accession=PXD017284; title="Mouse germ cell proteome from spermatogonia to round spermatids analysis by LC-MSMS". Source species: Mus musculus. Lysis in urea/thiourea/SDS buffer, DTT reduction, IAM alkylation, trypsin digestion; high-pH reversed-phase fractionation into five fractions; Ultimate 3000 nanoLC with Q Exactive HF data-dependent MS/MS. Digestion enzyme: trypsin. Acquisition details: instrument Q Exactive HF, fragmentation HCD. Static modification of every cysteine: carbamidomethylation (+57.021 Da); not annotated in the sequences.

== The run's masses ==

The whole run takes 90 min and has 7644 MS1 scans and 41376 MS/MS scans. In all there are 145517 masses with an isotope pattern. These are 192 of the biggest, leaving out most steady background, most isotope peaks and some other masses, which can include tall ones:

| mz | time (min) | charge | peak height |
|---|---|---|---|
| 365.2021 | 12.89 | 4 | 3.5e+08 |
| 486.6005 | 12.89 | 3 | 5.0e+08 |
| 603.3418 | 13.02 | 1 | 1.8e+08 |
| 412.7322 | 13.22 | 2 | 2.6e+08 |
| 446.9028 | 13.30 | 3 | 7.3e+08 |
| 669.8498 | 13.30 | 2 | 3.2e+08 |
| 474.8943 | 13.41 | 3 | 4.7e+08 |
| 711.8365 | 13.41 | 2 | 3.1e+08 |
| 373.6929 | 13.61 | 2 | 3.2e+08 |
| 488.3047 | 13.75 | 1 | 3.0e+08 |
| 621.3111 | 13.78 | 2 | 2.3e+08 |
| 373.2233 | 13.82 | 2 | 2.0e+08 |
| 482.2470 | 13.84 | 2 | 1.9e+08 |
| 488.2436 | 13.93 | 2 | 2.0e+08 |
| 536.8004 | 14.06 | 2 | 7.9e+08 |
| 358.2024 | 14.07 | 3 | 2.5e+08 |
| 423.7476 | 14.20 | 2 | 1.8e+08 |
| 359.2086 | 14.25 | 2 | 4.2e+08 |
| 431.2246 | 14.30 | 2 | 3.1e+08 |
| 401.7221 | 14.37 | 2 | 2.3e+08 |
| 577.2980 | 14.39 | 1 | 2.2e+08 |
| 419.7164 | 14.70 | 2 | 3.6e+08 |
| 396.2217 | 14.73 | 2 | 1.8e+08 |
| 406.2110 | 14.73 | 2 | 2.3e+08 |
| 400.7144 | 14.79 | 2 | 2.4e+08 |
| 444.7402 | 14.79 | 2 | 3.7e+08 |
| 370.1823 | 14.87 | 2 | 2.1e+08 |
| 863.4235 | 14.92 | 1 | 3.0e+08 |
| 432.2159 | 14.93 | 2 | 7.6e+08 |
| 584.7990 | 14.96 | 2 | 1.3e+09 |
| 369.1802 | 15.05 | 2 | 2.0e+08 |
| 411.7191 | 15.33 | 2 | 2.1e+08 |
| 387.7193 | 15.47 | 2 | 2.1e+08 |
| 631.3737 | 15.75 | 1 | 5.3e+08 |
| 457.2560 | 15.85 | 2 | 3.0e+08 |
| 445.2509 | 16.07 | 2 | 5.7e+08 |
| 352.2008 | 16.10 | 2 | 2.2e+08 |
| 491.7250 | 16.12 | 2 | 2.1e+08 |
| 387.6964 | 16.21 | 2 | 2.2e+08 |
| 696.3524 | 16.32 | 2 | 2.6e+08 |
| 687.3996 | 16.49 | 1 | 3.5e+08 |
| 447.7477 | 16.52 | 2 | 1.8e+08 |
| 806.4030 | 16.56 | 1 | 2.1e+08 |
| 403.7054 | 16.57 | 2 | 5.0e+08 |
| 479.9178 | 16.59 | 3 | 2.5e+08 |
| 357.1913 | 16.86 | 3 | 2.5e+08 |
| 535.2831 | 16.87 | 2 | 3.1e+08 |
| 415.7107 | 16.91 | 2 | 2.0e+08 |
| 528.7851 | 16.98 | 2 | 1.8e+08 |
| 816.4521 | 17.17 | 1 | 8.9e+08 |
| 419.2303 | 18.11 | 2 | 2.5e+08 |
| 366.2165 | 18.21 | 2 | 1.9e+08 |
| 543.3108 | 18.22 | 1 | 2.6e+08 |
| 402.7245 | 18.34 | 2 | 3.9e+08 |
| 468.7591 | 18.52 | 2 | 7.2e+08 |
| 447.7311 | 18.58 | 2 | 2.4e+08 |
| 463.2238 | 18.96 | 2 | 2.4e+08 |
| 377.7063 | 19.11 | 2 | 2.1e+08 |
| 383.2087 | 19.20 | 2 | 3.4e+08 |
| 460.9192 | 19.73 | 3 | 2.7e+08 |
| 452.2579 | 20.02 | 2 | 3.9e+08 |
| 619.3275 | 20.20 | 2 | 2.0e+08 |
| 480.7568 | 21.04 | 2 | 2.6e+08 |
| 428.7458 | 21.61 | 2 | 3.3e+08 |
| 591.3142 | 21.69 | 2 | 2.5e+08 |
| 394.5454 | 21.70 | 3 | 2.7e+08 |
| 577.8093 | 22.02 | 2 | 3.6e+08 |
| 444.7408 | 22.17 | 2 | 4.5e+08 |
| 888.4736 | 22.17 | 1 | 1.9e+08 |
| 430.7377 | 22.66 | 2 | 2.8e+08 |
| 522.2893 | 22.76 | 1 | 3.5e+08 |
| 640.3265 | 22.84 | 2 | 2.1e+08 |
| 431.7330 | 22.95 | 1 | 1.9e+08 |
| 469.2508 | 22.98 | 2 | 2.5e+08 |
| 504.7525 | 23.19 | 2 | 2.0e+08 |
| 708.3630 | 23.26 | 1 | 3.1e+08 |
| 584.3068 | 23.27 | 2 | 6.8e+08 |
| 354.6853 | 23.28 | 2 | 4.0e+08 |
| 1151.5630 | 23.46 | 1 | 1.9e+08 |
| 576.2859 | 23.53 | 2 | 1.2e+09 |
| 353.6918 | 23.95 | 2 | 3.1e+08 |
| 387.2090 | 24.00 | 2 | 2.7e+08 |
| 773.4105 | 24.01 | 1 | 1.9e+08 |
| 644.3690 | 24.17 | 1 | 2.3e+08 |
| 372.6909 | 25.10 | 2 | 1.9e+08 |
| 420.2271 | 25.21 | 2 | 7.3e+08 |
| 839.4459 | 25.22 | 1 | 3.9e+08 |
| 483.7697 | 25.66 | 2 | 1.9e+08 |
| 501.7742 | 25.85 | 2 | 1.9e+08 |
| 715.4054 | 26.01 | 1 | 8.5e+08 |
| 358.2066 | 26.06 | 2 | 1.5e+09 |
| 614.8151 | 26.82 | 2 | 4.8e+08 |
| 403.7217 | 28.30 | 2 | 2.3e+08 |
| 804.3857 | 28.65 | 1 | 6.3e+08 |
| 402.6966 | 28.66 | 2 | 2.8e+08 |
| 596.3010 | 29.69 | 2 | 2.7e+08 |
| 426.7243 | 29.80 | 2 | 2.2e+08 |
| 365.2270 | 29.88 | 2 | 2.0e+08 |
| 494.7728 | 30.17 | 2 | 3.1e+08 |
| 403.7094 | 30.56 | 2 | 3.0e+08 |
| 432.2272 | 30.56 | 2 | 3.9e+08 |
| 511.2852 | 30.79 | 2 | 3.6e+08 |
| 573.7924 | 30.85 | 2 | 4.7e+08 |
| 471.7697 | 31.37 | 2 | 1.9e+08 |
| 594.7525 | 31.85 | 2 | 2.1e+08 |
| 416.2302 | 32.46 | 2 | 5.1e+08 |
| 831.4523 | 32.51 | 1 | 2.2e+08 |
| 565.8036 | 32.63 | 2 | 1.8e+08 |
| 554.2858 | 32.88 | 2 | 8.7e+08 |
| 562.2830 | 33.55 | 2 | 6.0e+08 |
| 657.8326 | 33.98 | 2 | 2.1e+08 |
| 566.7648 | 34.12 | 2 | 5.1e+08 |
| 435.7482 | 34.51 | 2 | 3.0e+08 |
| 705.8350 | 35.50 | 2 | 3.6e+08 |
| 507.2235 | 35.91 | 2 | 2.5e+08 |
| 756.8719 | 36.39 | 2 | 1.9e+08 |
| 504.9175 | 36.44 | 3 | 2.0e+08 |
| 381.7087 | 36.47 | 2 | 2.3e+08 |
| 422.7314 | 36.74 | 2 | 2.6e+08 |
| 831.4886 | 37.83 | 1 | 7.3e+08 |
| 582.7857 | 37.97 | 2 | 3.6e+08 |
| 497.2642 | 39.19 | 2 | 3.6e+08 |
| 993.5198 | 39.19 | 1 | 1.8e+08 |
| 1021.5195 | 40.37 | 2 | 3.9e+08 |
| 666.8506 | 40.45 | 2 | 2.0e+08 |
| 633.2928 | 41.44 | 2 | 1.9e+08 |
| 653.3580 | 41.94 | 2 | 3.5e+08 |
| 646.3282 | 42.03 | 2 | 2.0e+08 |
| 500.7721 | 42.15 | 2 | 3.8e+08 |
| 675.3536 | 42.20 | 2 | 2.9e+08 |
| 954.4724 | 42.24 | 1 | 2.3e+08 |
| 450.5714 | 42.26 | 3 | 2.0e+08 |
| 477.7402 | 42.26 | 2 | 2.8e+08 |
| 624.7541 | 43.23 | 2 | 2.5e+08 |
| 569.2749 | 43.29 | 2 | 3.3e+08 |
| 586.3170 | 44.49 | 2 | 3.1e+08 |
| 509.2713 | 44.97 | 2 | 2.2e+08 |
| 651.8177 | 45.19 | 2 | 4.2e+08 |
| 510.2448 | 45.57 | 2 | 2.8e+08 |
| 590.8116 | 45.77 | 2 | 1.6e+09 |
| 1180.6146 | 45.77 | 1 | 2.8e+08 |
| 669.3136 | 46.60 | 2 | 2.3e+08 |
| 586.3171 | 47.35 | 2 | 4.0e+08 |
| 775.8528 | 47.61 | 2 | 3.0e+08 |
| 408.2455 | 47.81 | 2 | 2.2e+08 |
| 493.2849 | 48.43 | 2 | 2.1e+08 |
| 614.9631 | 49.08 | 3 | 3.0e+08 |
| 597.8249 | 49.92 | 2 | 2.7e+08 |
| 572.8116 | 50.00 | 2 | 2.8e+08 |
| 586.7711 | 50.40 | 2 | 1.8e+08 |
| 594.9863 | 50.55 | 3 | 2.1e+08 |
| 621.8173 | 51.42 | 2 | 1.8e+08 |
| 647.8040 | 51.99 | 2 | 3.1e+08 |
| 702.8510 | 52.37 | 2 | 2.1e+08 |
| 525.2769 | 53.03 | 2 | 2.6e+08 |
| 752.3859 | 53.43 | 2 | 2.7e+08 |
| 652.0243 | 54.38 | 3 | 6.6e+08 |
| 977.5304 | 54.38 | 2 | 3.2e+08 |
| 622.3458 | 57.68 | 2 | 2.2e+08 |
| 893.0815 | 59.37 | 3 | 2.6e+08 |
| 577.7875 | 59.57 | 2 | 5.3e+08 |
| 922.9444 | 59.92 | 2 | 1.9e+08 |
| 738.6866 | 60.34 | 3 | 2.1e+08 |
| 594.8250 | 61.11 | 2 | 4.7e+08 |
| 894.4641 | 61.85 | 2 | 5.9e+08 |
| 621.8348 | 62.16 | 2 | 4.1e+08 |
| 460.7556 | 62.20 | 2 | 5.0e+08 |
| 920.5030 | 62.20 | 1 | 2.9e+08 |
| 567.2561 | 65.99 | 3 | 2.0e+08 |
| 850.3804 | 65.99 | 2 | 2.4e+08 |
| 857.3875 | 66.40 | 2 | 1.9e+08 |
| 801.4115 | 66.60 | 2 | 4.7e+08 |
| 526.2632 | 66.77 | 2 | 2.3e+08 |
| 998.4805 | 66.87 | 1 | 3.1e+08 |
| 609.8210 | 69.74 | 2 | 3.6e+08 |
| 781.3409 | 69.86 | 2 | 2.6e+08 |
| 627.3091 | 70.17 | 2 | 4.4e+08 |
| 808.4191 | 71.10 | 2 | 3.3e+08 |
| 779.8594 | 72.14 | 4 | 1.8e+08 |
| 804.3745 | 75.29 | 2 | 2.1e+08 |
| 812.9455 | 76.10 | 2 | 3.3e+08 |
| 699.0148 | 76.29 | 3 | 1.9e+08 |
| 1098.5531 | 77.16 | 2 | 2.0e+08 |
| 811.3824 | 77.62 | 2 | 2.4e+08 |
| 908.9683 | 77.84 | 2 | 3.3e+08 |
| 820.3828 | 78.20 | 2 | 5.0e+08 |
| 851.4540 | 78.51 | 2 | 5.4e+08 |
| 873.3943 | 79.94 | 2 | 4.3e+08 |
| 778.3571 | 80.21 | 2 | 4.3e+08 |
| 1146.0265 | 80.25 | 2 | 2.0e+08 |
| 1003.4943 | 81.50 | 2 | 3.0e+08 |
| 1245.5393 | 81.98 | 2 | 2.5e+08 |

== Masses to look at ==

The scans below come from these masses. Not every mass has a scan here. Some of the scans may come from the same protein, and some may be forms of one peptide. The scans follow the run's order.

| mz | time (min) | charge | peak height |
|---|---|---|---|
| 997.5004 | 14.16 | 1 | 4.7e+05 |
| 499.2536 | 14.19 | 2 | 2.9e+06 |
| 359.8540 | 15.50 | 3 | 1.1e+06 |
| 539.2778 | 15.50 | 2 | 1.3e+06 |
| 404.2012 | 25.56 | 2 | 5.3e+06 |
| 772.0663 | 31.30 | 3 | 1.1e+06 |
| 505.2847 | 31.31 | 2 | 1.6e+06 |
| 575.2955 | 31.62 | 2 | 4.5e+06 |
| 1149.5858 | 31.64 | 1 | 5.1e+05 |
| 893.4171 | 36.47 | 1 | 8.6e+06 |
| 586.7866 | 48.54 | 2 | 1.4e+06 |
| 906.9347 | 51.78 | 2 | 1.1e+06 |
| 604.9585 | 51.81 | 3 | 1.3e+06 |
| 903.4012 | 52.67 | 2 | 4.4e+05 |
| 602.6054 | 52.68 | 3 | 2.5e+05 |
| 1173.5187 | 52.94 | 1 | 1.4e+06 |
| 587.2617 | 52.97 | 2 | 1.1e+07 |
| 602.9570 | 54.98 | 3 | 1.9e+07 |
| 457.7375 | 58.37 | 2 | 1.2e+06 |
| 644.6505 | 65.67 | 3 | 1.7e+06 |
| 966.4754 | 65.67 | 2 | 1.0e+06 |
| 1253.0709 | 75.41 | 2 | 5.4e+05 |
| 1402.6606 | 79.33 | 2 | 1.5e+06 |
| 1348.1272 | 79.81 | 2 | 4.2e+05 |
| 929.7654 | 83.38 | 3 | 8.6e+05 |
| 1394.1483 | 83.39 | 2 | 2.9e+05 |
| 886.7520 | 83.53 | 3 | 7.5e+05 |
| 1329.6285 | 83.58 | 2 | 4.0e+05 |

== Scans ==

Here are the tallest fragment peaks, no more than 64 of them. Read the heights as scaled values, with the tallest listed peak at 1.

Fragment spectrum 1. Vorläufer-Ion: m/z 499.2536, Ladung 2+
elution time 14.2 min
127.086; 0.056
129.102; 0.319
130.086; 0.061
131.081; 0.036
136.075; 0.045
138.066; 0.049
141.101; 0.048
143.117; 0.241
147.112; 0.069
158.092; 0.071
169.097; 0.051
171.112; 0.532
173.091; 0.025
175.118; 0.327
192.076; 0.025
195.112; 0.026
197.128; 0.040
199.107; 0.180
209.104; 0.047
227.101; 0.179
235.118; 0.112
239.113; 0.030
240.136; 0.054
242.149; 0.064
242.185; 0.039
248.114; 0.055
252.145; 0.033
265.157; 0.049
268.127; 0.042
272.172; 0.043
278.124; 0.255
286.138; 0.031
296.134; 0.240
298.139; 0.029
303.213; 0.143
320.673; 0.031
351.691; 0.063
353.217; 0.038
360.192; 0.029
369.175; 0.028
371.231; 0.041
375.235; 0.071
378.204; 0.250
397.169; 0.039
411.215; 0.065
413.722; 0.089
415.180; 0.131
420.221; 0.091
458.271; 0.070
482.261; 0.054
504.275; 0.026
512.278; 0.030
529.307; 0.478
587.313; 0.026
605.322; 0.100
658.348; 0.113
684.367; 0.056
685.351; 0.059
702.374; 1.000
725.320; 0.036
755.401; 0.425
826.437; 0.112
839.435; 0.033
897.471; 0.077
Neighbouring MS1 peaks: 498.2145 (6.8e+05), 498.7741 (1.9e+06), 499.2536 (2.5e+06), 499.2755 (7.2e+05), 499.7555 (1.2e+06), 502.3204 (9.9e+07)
Labelled peaks: [(702.374, "y6"), (175.118, "y1"), (278.124, "b3-H2O"), (296.134, "b3"), (415.180, "int(PTES)"), (605.322, "y5"), (420.221, "y7^2"), (158.092, "y1-NH3"), (375.235, "y3"), (411.215, "y7-H2O^2"), (351.691, "y6^2"), (685.351, "y6-NH3"), (684.367, "y6-H2O"), (131.081, "a2"), (839.435, "y7"), (504.275, "y4"), (587.313, "y5-H2O")]
Best hit: SAHPTESLR (99%)
From: Breast cancer type 1 susceptibility protein homolog (Brca1, P48754)
Probably mixed in: VAAPEPEKR, charge 2, m/z 498.78; its peaks: b2 171.112, b3 242.149, y2 303.213, y4 529.307, y5 658.348, y6 755.401, y7 826.437, y8 897.471

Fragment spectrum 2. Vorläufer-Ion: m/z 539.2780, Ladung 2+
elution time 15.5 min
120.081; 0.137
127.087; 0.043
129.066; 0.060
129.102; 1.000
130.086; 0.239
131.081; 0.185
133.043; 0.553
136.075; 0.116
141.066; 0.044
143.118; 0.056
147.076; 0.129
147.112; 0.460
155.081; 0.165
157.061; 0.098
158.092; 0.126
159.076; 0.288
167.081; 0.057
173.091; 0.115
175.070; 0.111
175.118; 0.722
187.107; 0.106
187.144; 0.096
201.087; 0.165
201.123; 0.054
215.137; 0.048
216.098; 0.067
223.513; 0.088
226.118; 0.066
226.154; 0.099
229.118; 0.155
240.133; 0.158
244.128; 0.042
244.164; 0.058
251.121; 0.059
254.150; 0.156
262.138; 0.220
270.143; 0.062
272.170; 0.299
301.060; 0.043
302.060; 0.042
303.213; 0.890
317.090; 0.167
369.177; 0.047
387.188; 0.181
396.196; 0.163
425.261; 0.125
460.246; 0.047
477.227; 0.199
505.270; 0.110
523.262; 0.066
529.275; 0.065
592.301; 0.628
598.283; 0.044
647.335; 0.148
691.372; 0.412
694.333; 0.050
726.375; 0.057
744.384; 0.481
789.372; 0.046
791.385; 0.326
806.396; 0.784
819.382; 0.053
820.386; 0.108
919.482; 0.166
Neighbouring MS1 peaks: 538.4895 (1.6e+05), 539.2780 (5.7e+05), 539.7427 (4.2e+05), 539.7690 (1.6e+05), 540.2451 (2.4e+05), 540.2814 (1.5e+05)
Labelled peaks: [(303.213, "y2"), (806.396, "y7"), (175.118, "y1"), (592.301, "y5"), (691.372, "y6"), (159.076, "b2"), (131.081, "a2"), (387.188, "b4"), (919.482, "y8"), (254.150, "b3-H2O"), (229.118, "int(ID)"), (147.076, "int(SS-CO)"), (158.092, "y1-NH3"), (175.070, "int(SS)"), (505.270, "y4"), (187.107, "int(VS)"), (157.061, "int(SS-H2O)"), (187.144, "int(TI-CO)"), (244.164, "a3"), (201.123, "int(ID-CO)"), (215.137, "int(TI)"), (369.177, "b4-H2O"), (460.246, "y8^2"), (789.372, "y7-NH3"), (141.066, "b2-H2O"), (244.128, "int(DK)")]
Best hit: GTIDVSSDKR (99%)
From: Leucine-rich repeat-containing protein 41 (Lrrc41, Q8K1C9)

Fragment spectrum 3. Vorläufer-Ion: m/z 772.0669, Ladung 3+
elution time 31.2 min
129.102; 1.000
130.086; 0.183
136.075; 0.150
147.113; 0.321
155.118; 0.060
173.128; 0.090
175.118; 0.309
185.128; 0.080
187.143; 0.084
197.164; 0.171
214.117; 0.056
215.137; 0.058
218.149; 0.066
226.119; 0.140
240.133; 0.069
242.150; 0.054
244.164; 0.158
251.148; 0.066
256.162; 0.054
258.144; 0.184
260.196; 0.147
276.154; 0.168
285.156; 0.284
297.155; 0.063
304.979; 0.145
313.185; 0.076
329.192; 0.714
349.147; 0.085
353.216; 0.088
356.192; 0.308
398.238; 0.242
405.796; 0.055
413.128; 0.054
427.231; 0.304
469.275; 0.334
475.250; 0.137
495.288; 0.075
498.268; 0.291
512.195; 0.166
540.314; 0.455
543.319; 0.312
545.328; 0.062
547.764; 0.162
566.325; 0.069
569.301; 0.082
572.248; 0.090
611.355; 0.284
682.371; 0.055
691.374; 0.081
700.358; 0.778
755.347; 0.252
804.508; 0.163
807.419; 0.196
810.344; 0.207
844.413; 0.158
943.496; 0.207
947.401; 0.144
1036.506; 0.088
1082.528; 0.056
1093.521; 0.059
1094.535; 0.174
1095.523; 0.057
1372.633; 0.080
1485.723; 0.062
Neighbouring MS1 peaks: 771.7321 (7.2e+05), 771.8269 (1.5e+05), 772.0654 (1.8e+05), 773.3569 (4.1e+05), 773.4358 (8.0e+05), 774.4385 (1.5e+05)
Labelled peaks: none made
Best hit: unidentified

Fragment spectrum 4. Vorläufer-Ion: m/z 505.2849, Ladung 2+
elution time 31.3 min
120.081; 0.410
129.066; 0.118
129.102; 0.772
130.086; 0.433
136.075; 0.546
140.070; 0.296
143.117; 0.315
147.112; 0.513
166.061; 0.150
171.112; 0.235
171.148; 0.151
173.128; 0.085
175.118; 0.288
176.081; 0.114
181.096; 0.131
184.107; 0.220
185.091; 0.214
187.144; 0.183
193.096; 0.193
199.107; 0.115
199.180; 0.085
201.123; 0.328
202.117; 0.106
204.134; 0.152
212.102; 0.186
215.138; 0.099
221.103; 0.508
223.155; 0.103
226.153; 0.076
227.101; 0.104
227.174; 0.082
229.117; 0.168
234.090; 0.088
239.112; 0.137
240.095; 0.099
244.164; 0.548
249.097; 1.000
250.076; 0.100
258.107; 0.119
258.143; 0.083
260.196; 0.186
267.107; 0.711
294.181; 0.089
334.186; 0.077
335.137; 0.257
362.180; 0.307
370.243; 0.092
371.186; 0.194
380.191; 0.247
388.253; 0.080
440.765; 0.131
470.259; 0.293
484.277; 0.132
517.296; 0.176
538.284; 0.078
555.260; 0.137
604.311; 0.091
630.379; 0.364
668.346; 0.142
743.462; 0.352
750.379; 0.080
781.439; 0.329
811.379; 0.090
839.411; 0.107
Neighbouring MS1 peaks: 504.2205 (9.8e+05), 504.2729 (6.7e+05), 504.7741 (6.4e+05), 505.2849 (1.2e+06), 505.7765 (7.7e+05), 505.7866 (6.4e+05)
Labelled peaks: [(249.097, "b2-H2O"), (129.102, "y1-H2O"), (267.107, "b2"), (147.112, "y1"), (130.086, "y1-NH3"), (630.379, "y5"), (743.462, "y6"), (362.180, "b3-H2O"), (380.191, "b3"), (260.196, "y2"), (517.296, "y4"), (239.112, "a2"), (484.277, "int(ILEQ)"), (440.765, "y7^2"), (370.243, "y3-H2O"), (604.311, "b5-H2O"), (388.253, "y3"), (750.379, "b6")]
Best hit: EHILEQLK (99%)
From: Intermembrane lipid transfer protein VPS13C (Vps13c, Q8BX70)

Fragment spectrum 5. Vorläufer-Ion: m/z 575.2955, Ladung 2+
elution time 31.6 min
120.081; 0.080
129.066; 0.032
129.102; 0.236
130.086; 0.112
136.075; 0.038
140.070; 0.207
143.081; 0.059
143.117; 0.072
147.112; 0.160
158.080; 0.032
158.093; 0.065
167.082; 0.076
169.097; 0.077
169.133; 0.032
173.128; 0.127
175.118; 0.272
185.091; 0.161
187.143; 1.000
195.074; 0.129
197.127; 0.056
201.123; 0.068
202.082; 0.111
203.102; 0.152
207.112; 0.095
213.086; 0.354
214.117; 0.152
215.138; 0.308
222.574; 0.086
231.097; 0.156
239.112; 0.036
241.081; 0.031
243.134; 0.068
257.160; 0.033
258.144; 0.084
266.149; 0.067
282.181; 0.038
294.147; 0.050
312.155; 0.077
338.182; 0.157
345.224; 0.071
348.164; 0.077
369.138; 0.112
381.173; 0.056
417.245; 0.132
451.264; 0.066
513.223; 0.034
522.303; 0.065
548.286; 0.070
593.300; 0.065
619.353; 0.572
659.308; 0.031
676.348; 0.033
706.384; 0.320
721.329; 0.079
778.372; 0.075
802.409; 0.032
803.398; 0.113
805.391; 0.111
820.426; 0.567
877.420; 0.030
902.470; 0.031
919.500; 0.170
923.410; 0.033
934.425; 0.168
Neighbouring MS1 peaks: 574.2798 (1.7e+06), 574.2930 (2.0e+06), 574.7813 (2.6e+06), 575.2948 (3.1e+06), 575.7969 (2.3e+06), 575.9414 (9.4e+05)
Labelled peaks: [(619.353, "y5"), (820.426, "y7"), (213.086, "b2-H2O"), (706.384, "y6"), (175.118, "y1"), (919.500, "y8"), (338.182, "y2"), (231.097, "b2"), (203.102, "a2"), (803.398, "y7-NH3"), (312.155, "b3-H2O"), (451.264, "y3"), (158.093, "y1-NH3"), (522.303, "y4"), (282.181, "int(PAI)"), (136.075, "imm. Y"), (513.223, "b5-H2O"), (802.409, "y7-H2O"), (902.470, "y8-NH3")]
Best hit: ETVNSPAIYR (99%)
From: Probable U3 small nucleolar RNA-associated protein 11 (Utp11, Q9CZJ1)

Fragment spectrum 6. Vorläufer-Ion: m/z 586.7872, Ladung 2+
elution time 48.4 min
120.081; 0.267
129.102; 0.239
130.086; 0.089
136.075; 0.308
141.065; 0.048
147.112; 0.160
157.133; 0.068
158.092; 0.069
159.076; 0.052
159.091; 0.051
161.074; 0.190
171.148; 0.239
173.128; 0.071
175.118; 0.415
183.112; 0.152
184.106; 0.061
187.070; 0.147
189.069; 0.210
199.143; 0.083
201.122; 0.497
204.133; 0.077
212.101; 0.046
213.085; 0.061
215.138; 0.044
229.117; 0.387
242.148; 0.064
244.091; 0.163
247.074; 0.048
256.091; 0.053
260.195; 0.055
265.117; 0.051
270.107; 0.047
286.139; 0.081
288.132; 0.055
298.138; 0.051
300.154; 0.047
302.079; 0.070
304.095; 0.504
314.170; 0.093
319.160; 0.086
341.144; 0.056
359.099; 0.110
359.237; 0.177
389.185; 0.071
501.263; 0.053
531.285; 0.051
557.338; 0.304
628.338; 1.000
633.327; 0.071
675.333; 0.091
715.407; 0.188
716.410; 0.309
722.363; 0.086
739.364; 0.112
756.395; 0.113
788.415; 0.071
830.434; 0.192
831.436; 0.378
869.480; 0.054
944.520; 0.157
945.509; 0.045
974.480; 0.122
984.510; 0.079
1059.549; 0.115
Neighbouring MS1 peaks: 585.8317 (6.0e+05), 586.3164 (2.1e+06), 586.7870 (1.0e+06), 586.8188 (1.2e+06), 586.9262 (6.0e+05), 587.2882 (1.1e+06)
Labelled peaks: [(628.338, "y6"), (304.095, "b3"), (175.118, "y1"), (189.069, "b2"), (161.074, "a2"), (359.237, "y3"), (244.091, "int(GN(+0.98)A)"), (756.395, "y7"), (739.364, "y7-NH3"), (984.510, "y9"), (158.092, "y1-NH3"), (341.144, "int(PGN(+0.98)A)"), (869.480, "y8"), (531.285, "y5"), (270.107, "int(PGN(+0.98))"), (300.154, "int(N(+0.98)AL)")]
Best hit: GMDLQPGN(+0.98)ALR (98%)
From: Leucine-rich repeat-containing protein 47 (Lrrc47, Q505F5)

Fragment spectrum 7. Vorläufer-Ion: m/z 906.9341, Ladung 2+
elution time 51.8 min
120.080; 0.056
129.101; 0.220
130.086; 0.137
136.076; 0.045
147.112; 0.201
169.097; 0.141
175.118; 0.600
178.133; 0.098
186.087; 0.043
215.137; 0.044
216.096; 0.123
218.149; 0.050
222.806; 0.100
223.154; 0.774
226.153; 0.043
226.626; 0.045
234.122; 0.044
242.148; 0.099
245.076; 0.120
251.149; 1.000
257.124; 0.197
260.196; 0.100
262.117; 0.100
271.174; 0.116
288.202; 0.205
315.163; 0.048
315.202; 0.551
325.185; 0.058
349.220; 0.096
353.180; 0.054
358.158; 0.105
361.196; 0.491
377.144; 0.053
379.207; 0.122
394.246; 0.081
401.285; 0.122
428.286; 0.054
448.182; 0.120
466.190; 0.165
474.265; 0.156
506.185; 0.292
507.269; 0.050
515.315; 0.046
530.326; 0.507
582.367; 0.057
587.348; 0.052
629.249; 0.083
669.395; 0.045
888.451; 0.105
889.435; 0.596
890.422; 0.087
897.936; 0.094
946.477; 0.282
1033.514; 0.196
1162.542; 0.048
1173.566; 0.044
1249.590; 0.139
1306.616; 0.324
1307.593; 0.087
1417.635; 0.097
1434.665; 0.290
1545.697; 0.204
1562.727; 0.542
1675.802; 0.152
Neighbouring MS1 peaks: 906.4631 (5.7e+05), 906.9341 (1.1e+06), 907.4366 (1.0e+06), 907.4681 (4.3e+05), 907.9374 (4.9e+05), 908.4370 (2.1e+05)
Labelled peaks: [(251.149, "b2"), (223.154, "a2"), (175.118, "y1"), (1562.727, "y14"), (361.196, "b3-H2O"), (1306.616, "y12"), (1434.665, "y13"), (946.477, "y8"), (288.202, "y2"), (1545.697, "y14-NH3"), (257.124, "int(QQ)"), (1033.514, "y9"), (474.265, "y4"), (1675.802, "y15"), (1249.590, "y11"), (379.207, "b3"), (271.174, "y2-NH3"), (242.148, "int(LQ)"), (1417.635, "y13-NH3"), (897.936, "parent-H2O^2"), (587.348, "y5"), (507.269, "b4"), (1162.542, "y10"), (186.087, "int(QG)")]
Best hit: HLQQGSESPMMIGELR (99%)
From: Ubiquitin carboxyl-terminal hydrolase 24 (Usp24, B1AY13)

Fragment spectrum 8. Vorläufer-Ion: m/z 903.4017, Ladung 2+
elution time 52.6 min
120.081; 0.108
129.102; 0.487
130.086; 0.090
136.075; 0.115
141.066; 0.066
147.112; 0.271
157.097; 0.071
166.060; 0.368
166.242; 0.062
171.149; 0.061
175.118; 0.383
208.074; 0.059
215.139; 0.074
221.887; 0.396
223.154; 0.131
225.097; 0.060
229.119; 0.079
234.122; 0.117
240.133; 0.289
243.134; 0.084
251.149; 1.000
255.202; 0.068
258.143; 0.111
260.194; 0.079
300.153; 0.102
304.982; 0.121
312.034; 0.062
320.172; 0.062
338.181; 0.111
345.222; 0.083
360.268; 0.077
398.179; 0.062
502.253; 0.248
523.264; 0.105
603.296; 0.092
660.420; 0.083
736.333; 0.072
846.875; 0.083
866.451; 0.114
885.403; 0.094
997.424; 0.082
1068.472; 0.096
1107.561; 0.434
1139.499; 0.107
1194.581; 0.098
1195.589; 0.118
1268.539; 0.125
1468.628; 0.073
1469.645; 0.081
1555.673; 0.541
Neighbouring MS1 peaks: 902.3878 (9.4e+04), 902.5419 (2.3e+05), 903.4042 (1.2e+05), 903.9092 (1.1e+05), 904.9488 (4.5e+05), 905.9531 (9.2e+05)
Labelled peaks: [(251.149, "b2"), (1555.673, "y14"), (175.118, "y1"), (223.154, "a2"), (1268.539, "y11"), (338.181, "b3"), (120.081, "imm. F"), (1139.499, "y10"), (300.153, "int(EGI)"), (1068.472, "y9"), (345.222, "y3"), (846.875, "y15^2"), (997.424, "y8"), (1468.628, "y13"), (320.172, "b3-H2O")]
Best hit: LHSAEEAACEFSEGIR (99%)
From: Breast cancer type 1 susceptibility protein homolog (Brca1, P48754)

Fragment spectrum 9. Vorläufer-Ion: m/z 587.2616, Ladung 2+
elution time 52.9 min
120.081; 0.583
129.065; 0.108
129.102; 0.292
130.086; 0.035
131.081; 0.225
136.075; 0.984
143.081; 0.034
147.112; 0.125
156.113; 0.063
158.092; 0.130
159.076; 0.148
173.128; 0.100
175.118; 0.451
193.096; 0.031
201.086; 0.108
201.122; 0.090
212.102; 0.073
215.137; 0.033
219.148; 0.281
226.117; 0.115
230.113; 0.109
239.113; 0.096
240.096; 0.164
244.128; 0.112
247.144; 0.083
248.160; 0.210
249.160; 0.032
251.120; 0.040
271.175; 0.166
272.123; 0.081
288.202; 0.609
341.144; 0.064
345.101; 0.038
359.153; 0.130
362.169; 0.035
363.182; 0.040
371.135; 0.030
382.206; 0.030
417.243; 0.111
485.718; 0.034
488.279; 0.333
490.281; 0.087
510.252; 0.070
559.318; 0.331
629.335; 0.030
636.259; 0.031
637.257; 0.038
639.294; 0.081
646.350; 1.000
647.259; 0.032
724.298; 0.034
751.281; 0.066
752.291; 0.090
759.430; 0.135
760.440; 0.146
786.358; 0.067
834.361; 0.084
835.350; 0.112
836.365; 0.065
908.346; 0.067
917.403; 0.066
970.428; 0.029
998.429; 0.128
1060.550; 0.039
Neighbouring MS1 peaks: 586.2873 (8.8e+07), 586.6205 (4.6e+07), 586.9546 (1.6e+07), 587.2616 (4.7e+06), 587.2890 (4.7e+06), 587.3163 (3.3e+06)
Labelled peaks: [(120.081, "imm. F"), (129.102, "y1-H2O"), (248.160, "y2"), (240.096, "b2-NH3"), (147.112, "y1"), (239.113, "b2-H2O"), (639.294, "y5"), (510.252, "y4"), (908.346, "b7-H2O"), (786.358, "y6"), (917.403, "y7"), (363.182, "y3"), (130.086, "y1-NH3"), (371.135, "b3-NH3")]
Best hit: QQMFEFDTK (99%)
From: Ubiquitin carboxyl-terminal hydrolase isozyme L5 (Uchl5, Q9WUP7)

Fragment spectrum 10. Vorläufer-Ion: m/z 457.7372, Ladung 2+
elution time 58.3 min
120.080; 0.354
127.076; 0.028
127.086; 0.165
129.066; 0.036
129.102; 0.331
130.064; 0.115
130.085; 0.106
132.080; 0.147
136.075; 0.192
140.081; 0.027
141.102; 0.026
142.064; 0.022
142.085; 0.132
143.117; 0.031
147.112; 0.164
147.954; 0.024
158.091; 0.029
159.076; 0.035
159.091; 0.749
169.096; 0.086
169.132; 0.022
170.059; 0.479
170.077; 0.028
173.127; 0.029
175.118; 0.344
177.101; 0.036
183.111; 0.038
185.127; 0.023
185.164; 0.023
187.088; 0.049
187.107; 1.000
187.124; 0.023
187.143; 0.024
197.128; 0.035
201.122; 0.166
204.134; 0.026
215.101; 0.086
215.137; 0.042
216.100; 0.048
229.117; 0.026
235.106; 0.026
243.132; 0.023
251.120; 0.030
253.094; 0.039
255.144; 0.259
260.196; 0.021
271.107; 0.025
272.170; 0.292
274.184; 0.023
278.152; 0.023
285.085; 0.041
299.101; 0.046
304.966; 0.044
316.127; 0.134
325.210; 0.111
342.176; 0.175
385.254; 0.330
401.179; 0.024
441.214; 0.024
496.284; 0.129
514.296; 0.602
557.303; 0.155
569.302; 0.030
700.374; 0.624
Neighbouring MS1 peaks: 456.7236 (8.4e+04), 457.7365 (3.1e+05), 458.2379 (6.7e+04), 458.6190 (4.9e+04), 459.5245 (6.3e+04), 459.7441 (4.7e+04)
Labelled peaks: [(187.107, "a2"), (159.091, "imm. W"), (700.374, "y5"), (514.296, "y4"), (175.118, "y1"), (385.254, "y3"), (272.170, "y2"), (255.144, "y2-NH3"), (342.176, "y5-NH3^2"), (316.127, "int(WE)"), (496.284, "y4-H2O"), (215.101, "b2"), (215.137, "int(EI-CO)"), (158.091, "y1-NH3"), (401.179, "b3"), (243.132, "int(EI)")]
Best hit: DVWEIPR (99%)
From: Tyrosine-protein kinase Fyn (Fyn, P39688)

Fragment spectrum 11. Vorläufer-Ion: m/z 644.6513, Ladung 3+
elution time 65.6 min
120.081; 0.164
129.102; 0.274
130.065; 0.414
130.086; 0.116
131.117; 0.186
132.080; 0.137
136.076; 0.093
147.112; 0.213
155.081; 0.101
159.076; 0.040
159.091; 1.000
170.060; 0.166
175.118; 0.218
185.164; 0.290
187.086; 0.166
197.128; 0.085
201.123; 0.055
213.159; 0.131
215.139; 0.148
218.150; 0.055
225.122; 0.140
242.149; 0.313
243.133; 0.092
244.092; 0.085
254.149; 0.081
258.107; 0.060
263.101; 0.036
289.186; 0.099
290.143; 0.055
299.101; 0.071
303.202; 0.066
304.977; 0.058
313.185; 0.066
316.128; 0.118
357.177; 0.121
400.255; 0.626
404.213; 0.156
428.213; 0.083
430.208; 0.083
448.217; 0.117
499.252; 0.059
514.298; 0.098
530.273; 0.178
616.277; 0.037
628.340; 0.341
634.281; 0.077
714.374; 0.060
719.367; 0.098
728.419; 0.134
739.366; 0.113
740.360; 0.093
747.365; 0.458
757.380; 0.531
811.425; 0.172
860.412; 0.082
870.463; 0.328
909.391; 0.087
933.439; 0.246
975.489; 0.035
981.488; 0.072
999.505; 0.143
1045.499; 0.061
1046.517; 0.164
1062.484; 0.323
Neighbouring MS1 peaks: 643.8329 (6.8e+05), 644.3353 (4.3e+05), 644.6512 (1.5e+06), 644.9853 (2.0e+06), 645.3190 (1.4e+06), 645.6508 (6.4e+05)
Labelled peaks: [(159.091, "imm. W"), (400.255, "y4"), (757.380, "y7"), (747.365, "b7"), (628.340, "y6"), (870.463, "y8"), (1062.484, "b9"), (129.102, "y1-H2O"), (933.439, "b8"), (147.112, "y1"), (120.081, "imm. F"), (215.139, "int(EI-CO)"), (999.505, "y9"), (225.122, "int(EI-H2O)"), (357.177, "int(IEN)"), (316.128, "int(WE)"), (448.217, "b4"), (130.086, "y1-NH3"), (739.366, "y7-H2O"), (155.081, "int(PG)"), (719.367, "a7"), (514.298, "y5"), (740.360, "y7-NH3"), (243.133, "int(EI)"), (244.092, "int(EN)"), (430.208, "b4-H2O"), (254.149, "int(PGV)"), (634.281, "b6"), (981.488, "y9-H2O"), (303.202, "y3"), (263.101, "int(FN(+0.98))")]
Best hit: KGFN(+0.98)EGLWEIENNPGVK (95%)
From: Hepatoma-derived growth factor-related protein 3 (Hdgfl3, Q9JMG7)

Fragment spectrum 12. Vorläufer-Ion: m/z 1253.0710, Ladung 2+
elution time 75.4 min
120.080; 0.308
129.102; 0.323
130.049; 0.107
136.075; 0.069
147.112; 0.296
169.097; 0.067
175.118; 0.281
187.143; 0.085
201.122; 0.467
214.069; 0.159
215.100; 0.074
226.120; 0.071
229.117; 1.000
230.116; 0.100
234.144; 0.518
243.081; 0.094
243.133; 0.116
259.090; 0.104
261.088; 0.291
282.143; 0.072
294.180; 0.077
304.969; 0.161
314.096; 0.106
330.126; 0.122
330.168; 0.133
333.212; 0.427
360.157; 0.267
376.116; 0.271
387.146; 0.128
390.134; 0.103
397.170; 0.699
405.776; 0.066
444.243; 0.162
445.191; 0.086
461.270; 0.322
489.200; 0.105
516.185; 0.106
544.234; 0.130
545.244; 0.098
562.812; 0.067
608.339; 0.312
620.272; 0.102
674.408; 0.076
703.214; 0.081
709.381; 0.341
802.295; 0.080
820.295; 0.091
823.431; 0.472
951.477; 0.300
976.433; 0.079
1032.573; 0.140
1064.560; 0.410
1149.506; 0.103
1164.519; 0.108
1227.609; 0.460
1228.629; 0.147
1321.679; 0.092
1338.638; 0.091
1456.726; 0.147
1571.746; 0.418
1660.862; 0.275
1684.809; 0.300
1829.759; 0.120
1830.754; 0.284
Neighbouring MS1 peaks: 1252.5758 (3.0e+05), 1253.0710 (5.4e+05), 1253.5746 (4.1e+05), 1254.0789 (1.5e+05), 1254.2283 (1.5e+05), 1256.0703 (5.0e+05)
Labelled peaks: [(229.117, "b2"), (234.144, "y2"), (823.431, "y7"), (201.122, "a2"), (1227.609, "y10"), (333.212, "y3"), (1571.746, "y13"), (1064.560, "y9"), (709.381, "y6"), (129.102, "y1-H2O"), (461.270, "y4"), (608.339, "y5"), (120.080, "imm. F"), (951.477, "y8"), (147.112, "y1"), (261.088, "int(EM)"), (376.116, "int(MED)"), (360.157, "b3"), (444.243, "y4-NH3"), (1456.726, "y12"), (243.133, "int(EL)"), (489.200, "b4"), (1338.638, "y11-NH3"), (820.295, "b7"), (445.191, "int(DSEL)"), (802.295, "b7-H2O"), (136.075, "imm. Y")]
Best hit: VEMEDSELDTQYLQNTFQVSK isolated at M+1 (99%)
From: Breast cancer type 1 susceptibility protein homolog (Brca1, P48754)

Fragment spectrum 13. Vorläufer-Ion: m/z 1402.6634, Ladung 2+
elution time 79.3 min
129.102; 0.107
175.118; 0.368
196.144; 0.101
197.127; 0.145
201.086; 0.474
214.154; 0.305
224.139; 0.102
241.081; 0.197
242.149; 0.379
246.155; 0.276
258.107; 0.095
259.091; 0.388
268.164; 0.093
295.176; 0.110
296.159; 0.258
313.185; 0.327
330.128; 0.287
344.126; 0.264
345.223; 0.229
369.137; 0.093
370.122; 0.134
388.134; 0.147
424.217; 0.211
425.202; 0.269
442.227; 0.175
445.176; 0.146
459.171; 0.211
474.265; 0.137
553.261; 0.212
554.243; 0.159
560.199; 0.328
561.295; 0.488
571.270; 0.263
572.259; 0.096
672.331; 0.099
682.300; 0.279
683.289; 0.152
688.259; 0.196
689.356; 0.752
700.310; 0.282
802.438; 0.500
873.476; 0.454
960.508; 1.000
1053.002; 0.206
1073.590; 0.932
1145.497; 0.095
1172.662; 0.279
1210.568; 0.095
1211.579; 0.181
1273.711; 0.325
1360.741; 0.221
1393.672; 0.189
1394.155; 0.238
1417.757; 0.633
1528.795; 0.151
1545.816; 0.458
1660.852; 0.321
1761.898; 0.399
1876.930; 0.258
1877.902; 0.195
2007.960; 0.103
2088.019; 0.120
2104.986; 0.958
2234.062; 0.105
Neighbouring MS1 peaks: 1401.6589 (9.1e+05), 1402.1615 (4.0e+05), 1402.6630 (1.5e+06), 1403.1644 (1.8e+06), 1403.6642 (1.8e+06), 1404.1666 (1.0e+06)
Labelled peaks: [(960.508, "y9"), (1073.590, "y10"), (689.356, "y6"), (1417.757, "y14"), (802.438, "y7"), (561.295, "y5"), (201.086, "int(AE)"), (1545.816, "y15"), (873.476, "y8"), (1761.898, "y17"), (259.091, "int(EE)"), (242.149, "b2"), (175.118, "y1"), (560.199, "int(PMDTD)"), (313.185, "b3"), (1273.711, "y12"), (1660.852, "y16"), (214.154, "a2"), (330.128, "int(AEE)"), (700.310, "b6"), (1172.662, "y11"), (682.300, "b6-H2O"), (246.155, "y2"), (425.202, "b4-NH3"), (344.126, "int(PMD)"), (571.270, "b5"), (1876.930, "y18"), (296.159, "b3-NH3"), (1394.155, "parent-NH3^2"), (345.223, "y3"), (1360.741, "y13"), (553.261, "b5-H2O"), (459.171, "int(AEEE)"), (424.217, "b4-H2O"), (1053.002, "y20^2"), (241.081, "int(EE-H2O)"), (688.259, "int(PMDTDQ)"), (442.227, "b4"), (554.243, "b5-NH3"), (683.289, "b6-NH3"), (1528.795, "y15-NH3"), (388.134, "int(EEE)"), (445.176, "int(PMDT)"), (474.265, "y4"), (370.122, "int(EEE-H2O)"), (295.176, "b3-H2O"), (2234.062, "y21"), (2007.960, "y19"), (224.139, "b2-H2O"), (672.331, "y6-NH3")]
Best hit: QLAEEEPMDTDQGSTVLSAIQSEVAR (99%)
From: Ubiquitin carboxyl-terminal hydrolase isozyme L5 (Uchl5, Q9WUP7)

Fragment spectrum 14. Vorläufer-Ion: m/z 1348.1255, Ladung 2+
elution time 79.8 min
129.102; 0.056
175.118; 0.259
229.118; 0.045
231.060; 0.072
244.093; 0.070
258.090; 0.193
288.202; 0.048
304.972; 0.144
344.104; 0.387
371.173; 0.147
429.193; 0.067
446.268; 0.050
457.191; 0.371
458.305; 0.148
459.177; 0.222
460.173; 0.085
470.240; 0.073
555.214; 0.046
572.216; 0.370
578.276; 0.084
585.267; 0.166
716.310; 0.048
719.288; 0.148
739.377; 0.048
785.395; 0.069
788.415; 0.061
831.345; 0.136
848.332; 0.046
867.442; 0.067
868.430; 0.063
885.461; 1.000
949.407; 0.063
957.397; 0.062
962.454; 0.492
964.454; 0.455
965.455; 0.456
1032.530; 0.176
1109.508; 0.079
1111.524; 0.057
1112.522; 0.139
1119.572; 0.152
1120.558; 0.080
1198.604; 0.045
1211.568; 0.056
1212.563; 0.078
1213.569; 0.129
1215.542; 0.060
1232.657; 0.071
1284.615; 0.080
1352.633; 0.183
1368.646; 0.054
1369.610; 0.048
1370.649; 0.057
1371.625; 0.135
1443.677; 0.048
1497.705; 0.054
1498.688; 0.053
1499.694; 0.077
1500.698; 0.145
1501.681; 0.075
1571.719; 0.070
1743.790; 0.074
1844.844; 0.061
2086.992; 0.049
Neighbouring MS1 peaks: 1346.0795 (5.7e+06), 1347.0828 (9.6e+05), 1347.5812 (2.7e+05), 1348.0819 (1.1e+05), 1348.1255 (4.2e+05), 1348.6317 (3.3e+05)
Labelled peaks: [(885.461, "y8"), (1032.530, "y9"), (585.267, "int(PCLVD)"), (1119.572, "y10"), (371.173, "int(PCL)"), (578.276, "y5"), (470.240, "int(PCLV)"), (1232.657, "y11"), (244.093, "b2"), (867.442, "y8-H2O"), (868.430, "y8-NH3"), (788.415, "y7"), (129.102, "y1-H2O")]
Best hit: ENYPCLVDAEGDVISFPPITNSEK isolated at M+1 (90%)
From: Leucine-rich repeat-containing protein 47 (Lrrc47, Q505F5)

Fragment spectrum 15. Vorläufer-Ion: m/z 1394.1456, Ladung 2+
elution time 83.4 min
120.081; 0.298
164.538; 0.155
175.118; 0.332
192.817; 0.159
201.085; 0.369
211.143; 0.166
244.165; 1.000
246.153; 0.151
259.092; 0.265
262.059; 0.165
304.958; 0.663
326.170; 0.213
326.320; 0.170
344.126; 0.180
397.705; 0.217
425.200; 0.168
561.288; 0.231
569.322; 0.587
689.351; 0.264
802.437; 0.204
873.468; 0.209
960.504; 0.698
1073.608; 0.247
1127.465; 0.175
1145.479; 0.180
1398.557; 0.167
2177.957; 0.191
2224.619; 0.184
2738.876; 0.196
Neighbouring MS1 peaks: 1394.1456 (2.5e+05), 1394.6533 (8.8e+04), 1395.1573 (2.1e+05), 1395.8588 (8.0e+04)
Against scan 13, this peptide measures about 17.04 Da lighter. Recurring here: that scan's y1, y2, y5, y6, y7, y8, y9 and y10. Moved by the same mass: scan 13's b4 to 425.200.
Labelled peaks: [(960.504, "y9"), (175.118, "y1"), (689.351, "y6"), (1073.608, "y10"), (561.288, "y5"), (873.468, "y8"), (802.437, "y7"), (344.126, "int(PMD)"), (1127.465, "b10"), (425.200, "b4"), (246.153, "y2")]
Best hit: (-17.03)-QLAEEEPMDTDQGSTVLSAIQSEVAR (90%)
From: Ubiquitin carboxyl-terminal hydrolase isozyme L5 (Uchl5, Q9WUP7)

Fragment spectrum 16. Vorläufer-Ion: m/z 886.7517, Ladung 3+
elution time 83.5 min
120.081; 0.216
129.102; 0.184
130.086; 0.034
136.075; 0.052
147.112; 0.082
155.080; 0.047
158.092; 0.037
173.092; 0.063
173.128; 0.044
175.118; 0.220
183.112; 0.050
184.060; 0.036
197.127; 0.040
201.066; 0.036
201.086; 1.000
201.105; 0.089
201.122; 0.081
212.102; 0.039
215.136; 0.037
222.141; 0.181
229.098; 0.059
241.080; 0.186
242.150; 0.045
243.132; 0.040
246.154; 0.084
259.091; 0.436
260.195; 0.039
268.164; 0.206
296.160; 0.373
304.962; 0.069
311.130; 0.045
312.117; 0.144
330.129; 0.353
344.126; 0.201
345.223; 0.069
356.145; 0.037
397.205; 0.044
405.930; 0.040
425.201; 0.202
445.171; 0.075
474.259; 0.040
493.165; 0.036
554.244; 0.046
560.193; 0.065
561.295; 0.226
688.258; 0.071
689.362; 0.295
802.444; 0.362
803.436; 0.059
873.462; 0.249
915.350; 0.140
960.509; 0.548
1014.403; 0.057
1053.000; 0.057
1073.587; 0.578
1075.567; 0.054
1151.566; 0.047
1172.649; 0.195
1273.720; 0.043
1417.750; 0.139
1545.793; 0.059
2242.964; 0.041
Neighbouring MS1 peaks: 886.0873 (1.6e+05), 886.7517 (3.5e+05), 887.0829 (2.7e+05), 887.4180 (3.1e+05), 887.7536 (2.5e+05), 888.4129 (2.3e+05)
Labelled peaks: [(201.086, "int(AE)"), (1073.587, "y10"), (960.509, "y9"), (259.091, "int(EE)"), (296.160, "b3"), (802.444, "y7"), (330.129, "int(AEE)"), (689.362, "y6"), (873.462, "y8"), (561.295, "y5"), (175.118, "y1"), (268.164, "a3"), (425.201, "b4"), (344.126, "int(PMD)"), (1172.649, "y11"), (241.080, "int(EE-H2O)"), (312.117, "int(AEE-H2O)"), (1417.750, "y14"), (201.105, "int(PM-CO)"), (246.154, "y2"), (201.122, "int(TV)"), (445.171, "int(PMDT)"), (688.258, "int(PMDTDQ)"), (345.223, "y3"), (173.092, "int(AE-CO)"), (1545.793, "y15"), (229.098, "int(PM)"), (1053.000, "y20^2"), (183.112, "int(TV-H2O)"), (554.244, "b5"), (242.150, "int(IQ)"), (173.128, "int(TV-CO)"), (397.205, "a4"), (1273.720, "y12"), (197.127, "a2"), (474.259, "y4"), (158.092, "y1-NH3"), (356.145, "int(EEP)")]
Best hit: (-17.03)-QLAEEPMDTDQGSTVLSAIQSEVAR (99%)
From: a variant or close relative of Ubiquitin carboxyl-terminal hydrolase isozyme L5 (Uchl5, Q9WUP7)

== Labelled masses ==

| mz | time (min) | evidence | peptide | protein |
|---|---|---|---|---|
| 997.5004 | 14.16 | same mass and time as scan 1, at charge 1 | SAHPTESLR | Brca1 |
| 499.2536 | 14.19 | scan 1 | SAHPTESLR | Brca1 |
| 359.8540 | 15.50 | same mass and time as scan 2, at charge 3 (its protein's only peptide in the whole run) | GTIDVSSDKR | Lrrc41 (rests on one peptide) |
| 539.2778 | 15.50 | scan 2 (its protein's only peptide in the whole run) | GTIDVSSDKR | Lrrc41 (rests on one peptide) |
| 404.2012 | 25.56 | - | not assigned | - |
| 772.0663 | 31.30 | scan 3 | not assigned | - |
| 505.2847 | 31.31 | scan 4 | EHILEQLK | Vps13c |
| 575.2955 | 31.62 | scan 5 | ETVNSPAIYR | Utp11 |
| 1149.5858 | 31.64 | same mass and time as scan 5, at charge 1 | ETVNSPAIYR | Utp11 |
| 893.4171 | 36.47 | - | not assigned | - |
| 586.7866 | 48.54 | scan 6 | GMDLQPGN(+0.98)ALR | Lrrc47 |
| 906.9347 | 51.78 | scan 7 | HLQQGSESPMMIGELR | Usp24 |
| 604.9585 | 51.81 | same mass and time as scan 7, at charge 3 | HLQQGSESPMMIGELR | Usp24 |
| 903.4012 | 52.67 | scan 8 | LHSAEEAACEFSEGIR | Brca1 |
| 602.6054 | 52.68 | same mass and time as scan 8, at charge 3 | LHSAEEAACEFSEGIR | Brca1 |
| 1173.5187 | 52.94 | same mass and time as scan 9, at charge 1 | QQMFEFDTK | Uchl5 |
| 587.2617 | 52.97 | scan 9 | QQMFEFDTK | Uchl5 |
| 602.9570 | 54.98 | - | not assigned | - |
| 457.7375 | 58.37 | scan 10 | DVWEIPR | Fyn |
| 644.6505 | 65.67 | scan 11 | KGFN(+0.98)EGLWEIENNPGVK | Hdgfl3 |
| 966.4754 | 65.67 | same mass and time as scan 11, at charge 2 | KGFN(+0.98)EGLWEIENNPGVK | Hdgfl3 |
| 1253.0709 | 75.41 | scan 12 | VEMEDSELDTQYLQNTFQVSK isolated at M+1 | Brca1 |
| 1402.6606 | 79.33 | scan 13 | QLAEEEPMDTDQGSTVLSAIQSEVAR | Uchl5 |
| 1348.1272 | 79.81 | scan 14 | ENYPCLVDAEGDVISFPPITNSEK isolated at M+1 | Lrrc47 |
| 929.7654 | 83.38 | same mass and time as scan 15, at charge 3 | (-17.03)-QLAEEEPMDTDQGSTVLSAIQSEVAR | Uchl5 |
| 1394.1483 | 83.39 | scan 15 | (-17.03)-QLAEEEPMDTDQGSTVLSAIQSEVAR | Uchl5 |
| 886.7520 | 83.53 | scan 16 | (-17.03)-QLAEEPMDTDQGSTVLSAIQSEVAR | a variant or close relative of Uchl5 |
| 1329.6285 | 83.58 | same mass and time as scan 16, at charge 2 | (-17.03)-QLAEEPMDTDQGSTVLSAIQSEVAR | a variant or close relative of Uchl5 |

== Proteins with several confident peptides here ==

- Scans 1, 8 and 12: 3 peptides of Breast cancer type 1 susceptibility protein homolog (Brca1, P48754). These scans cover residues 217-232, 561-569 and 835-855 of its 1812 residues.
- Scans 6 and 14: 2 peptides of Leucine-rich repeat-containing protein 47 (Lrrc47, Q505F5). These scans cover residues 342-352 and 445-468 of its 581 residues.
- Scans 9, 13, 15 and 16: 3 peptides of Ubiquitin carboxyl-terminal hydrolase isozyme L5 (Uchl5, Q9WUP7) or of its close relatives.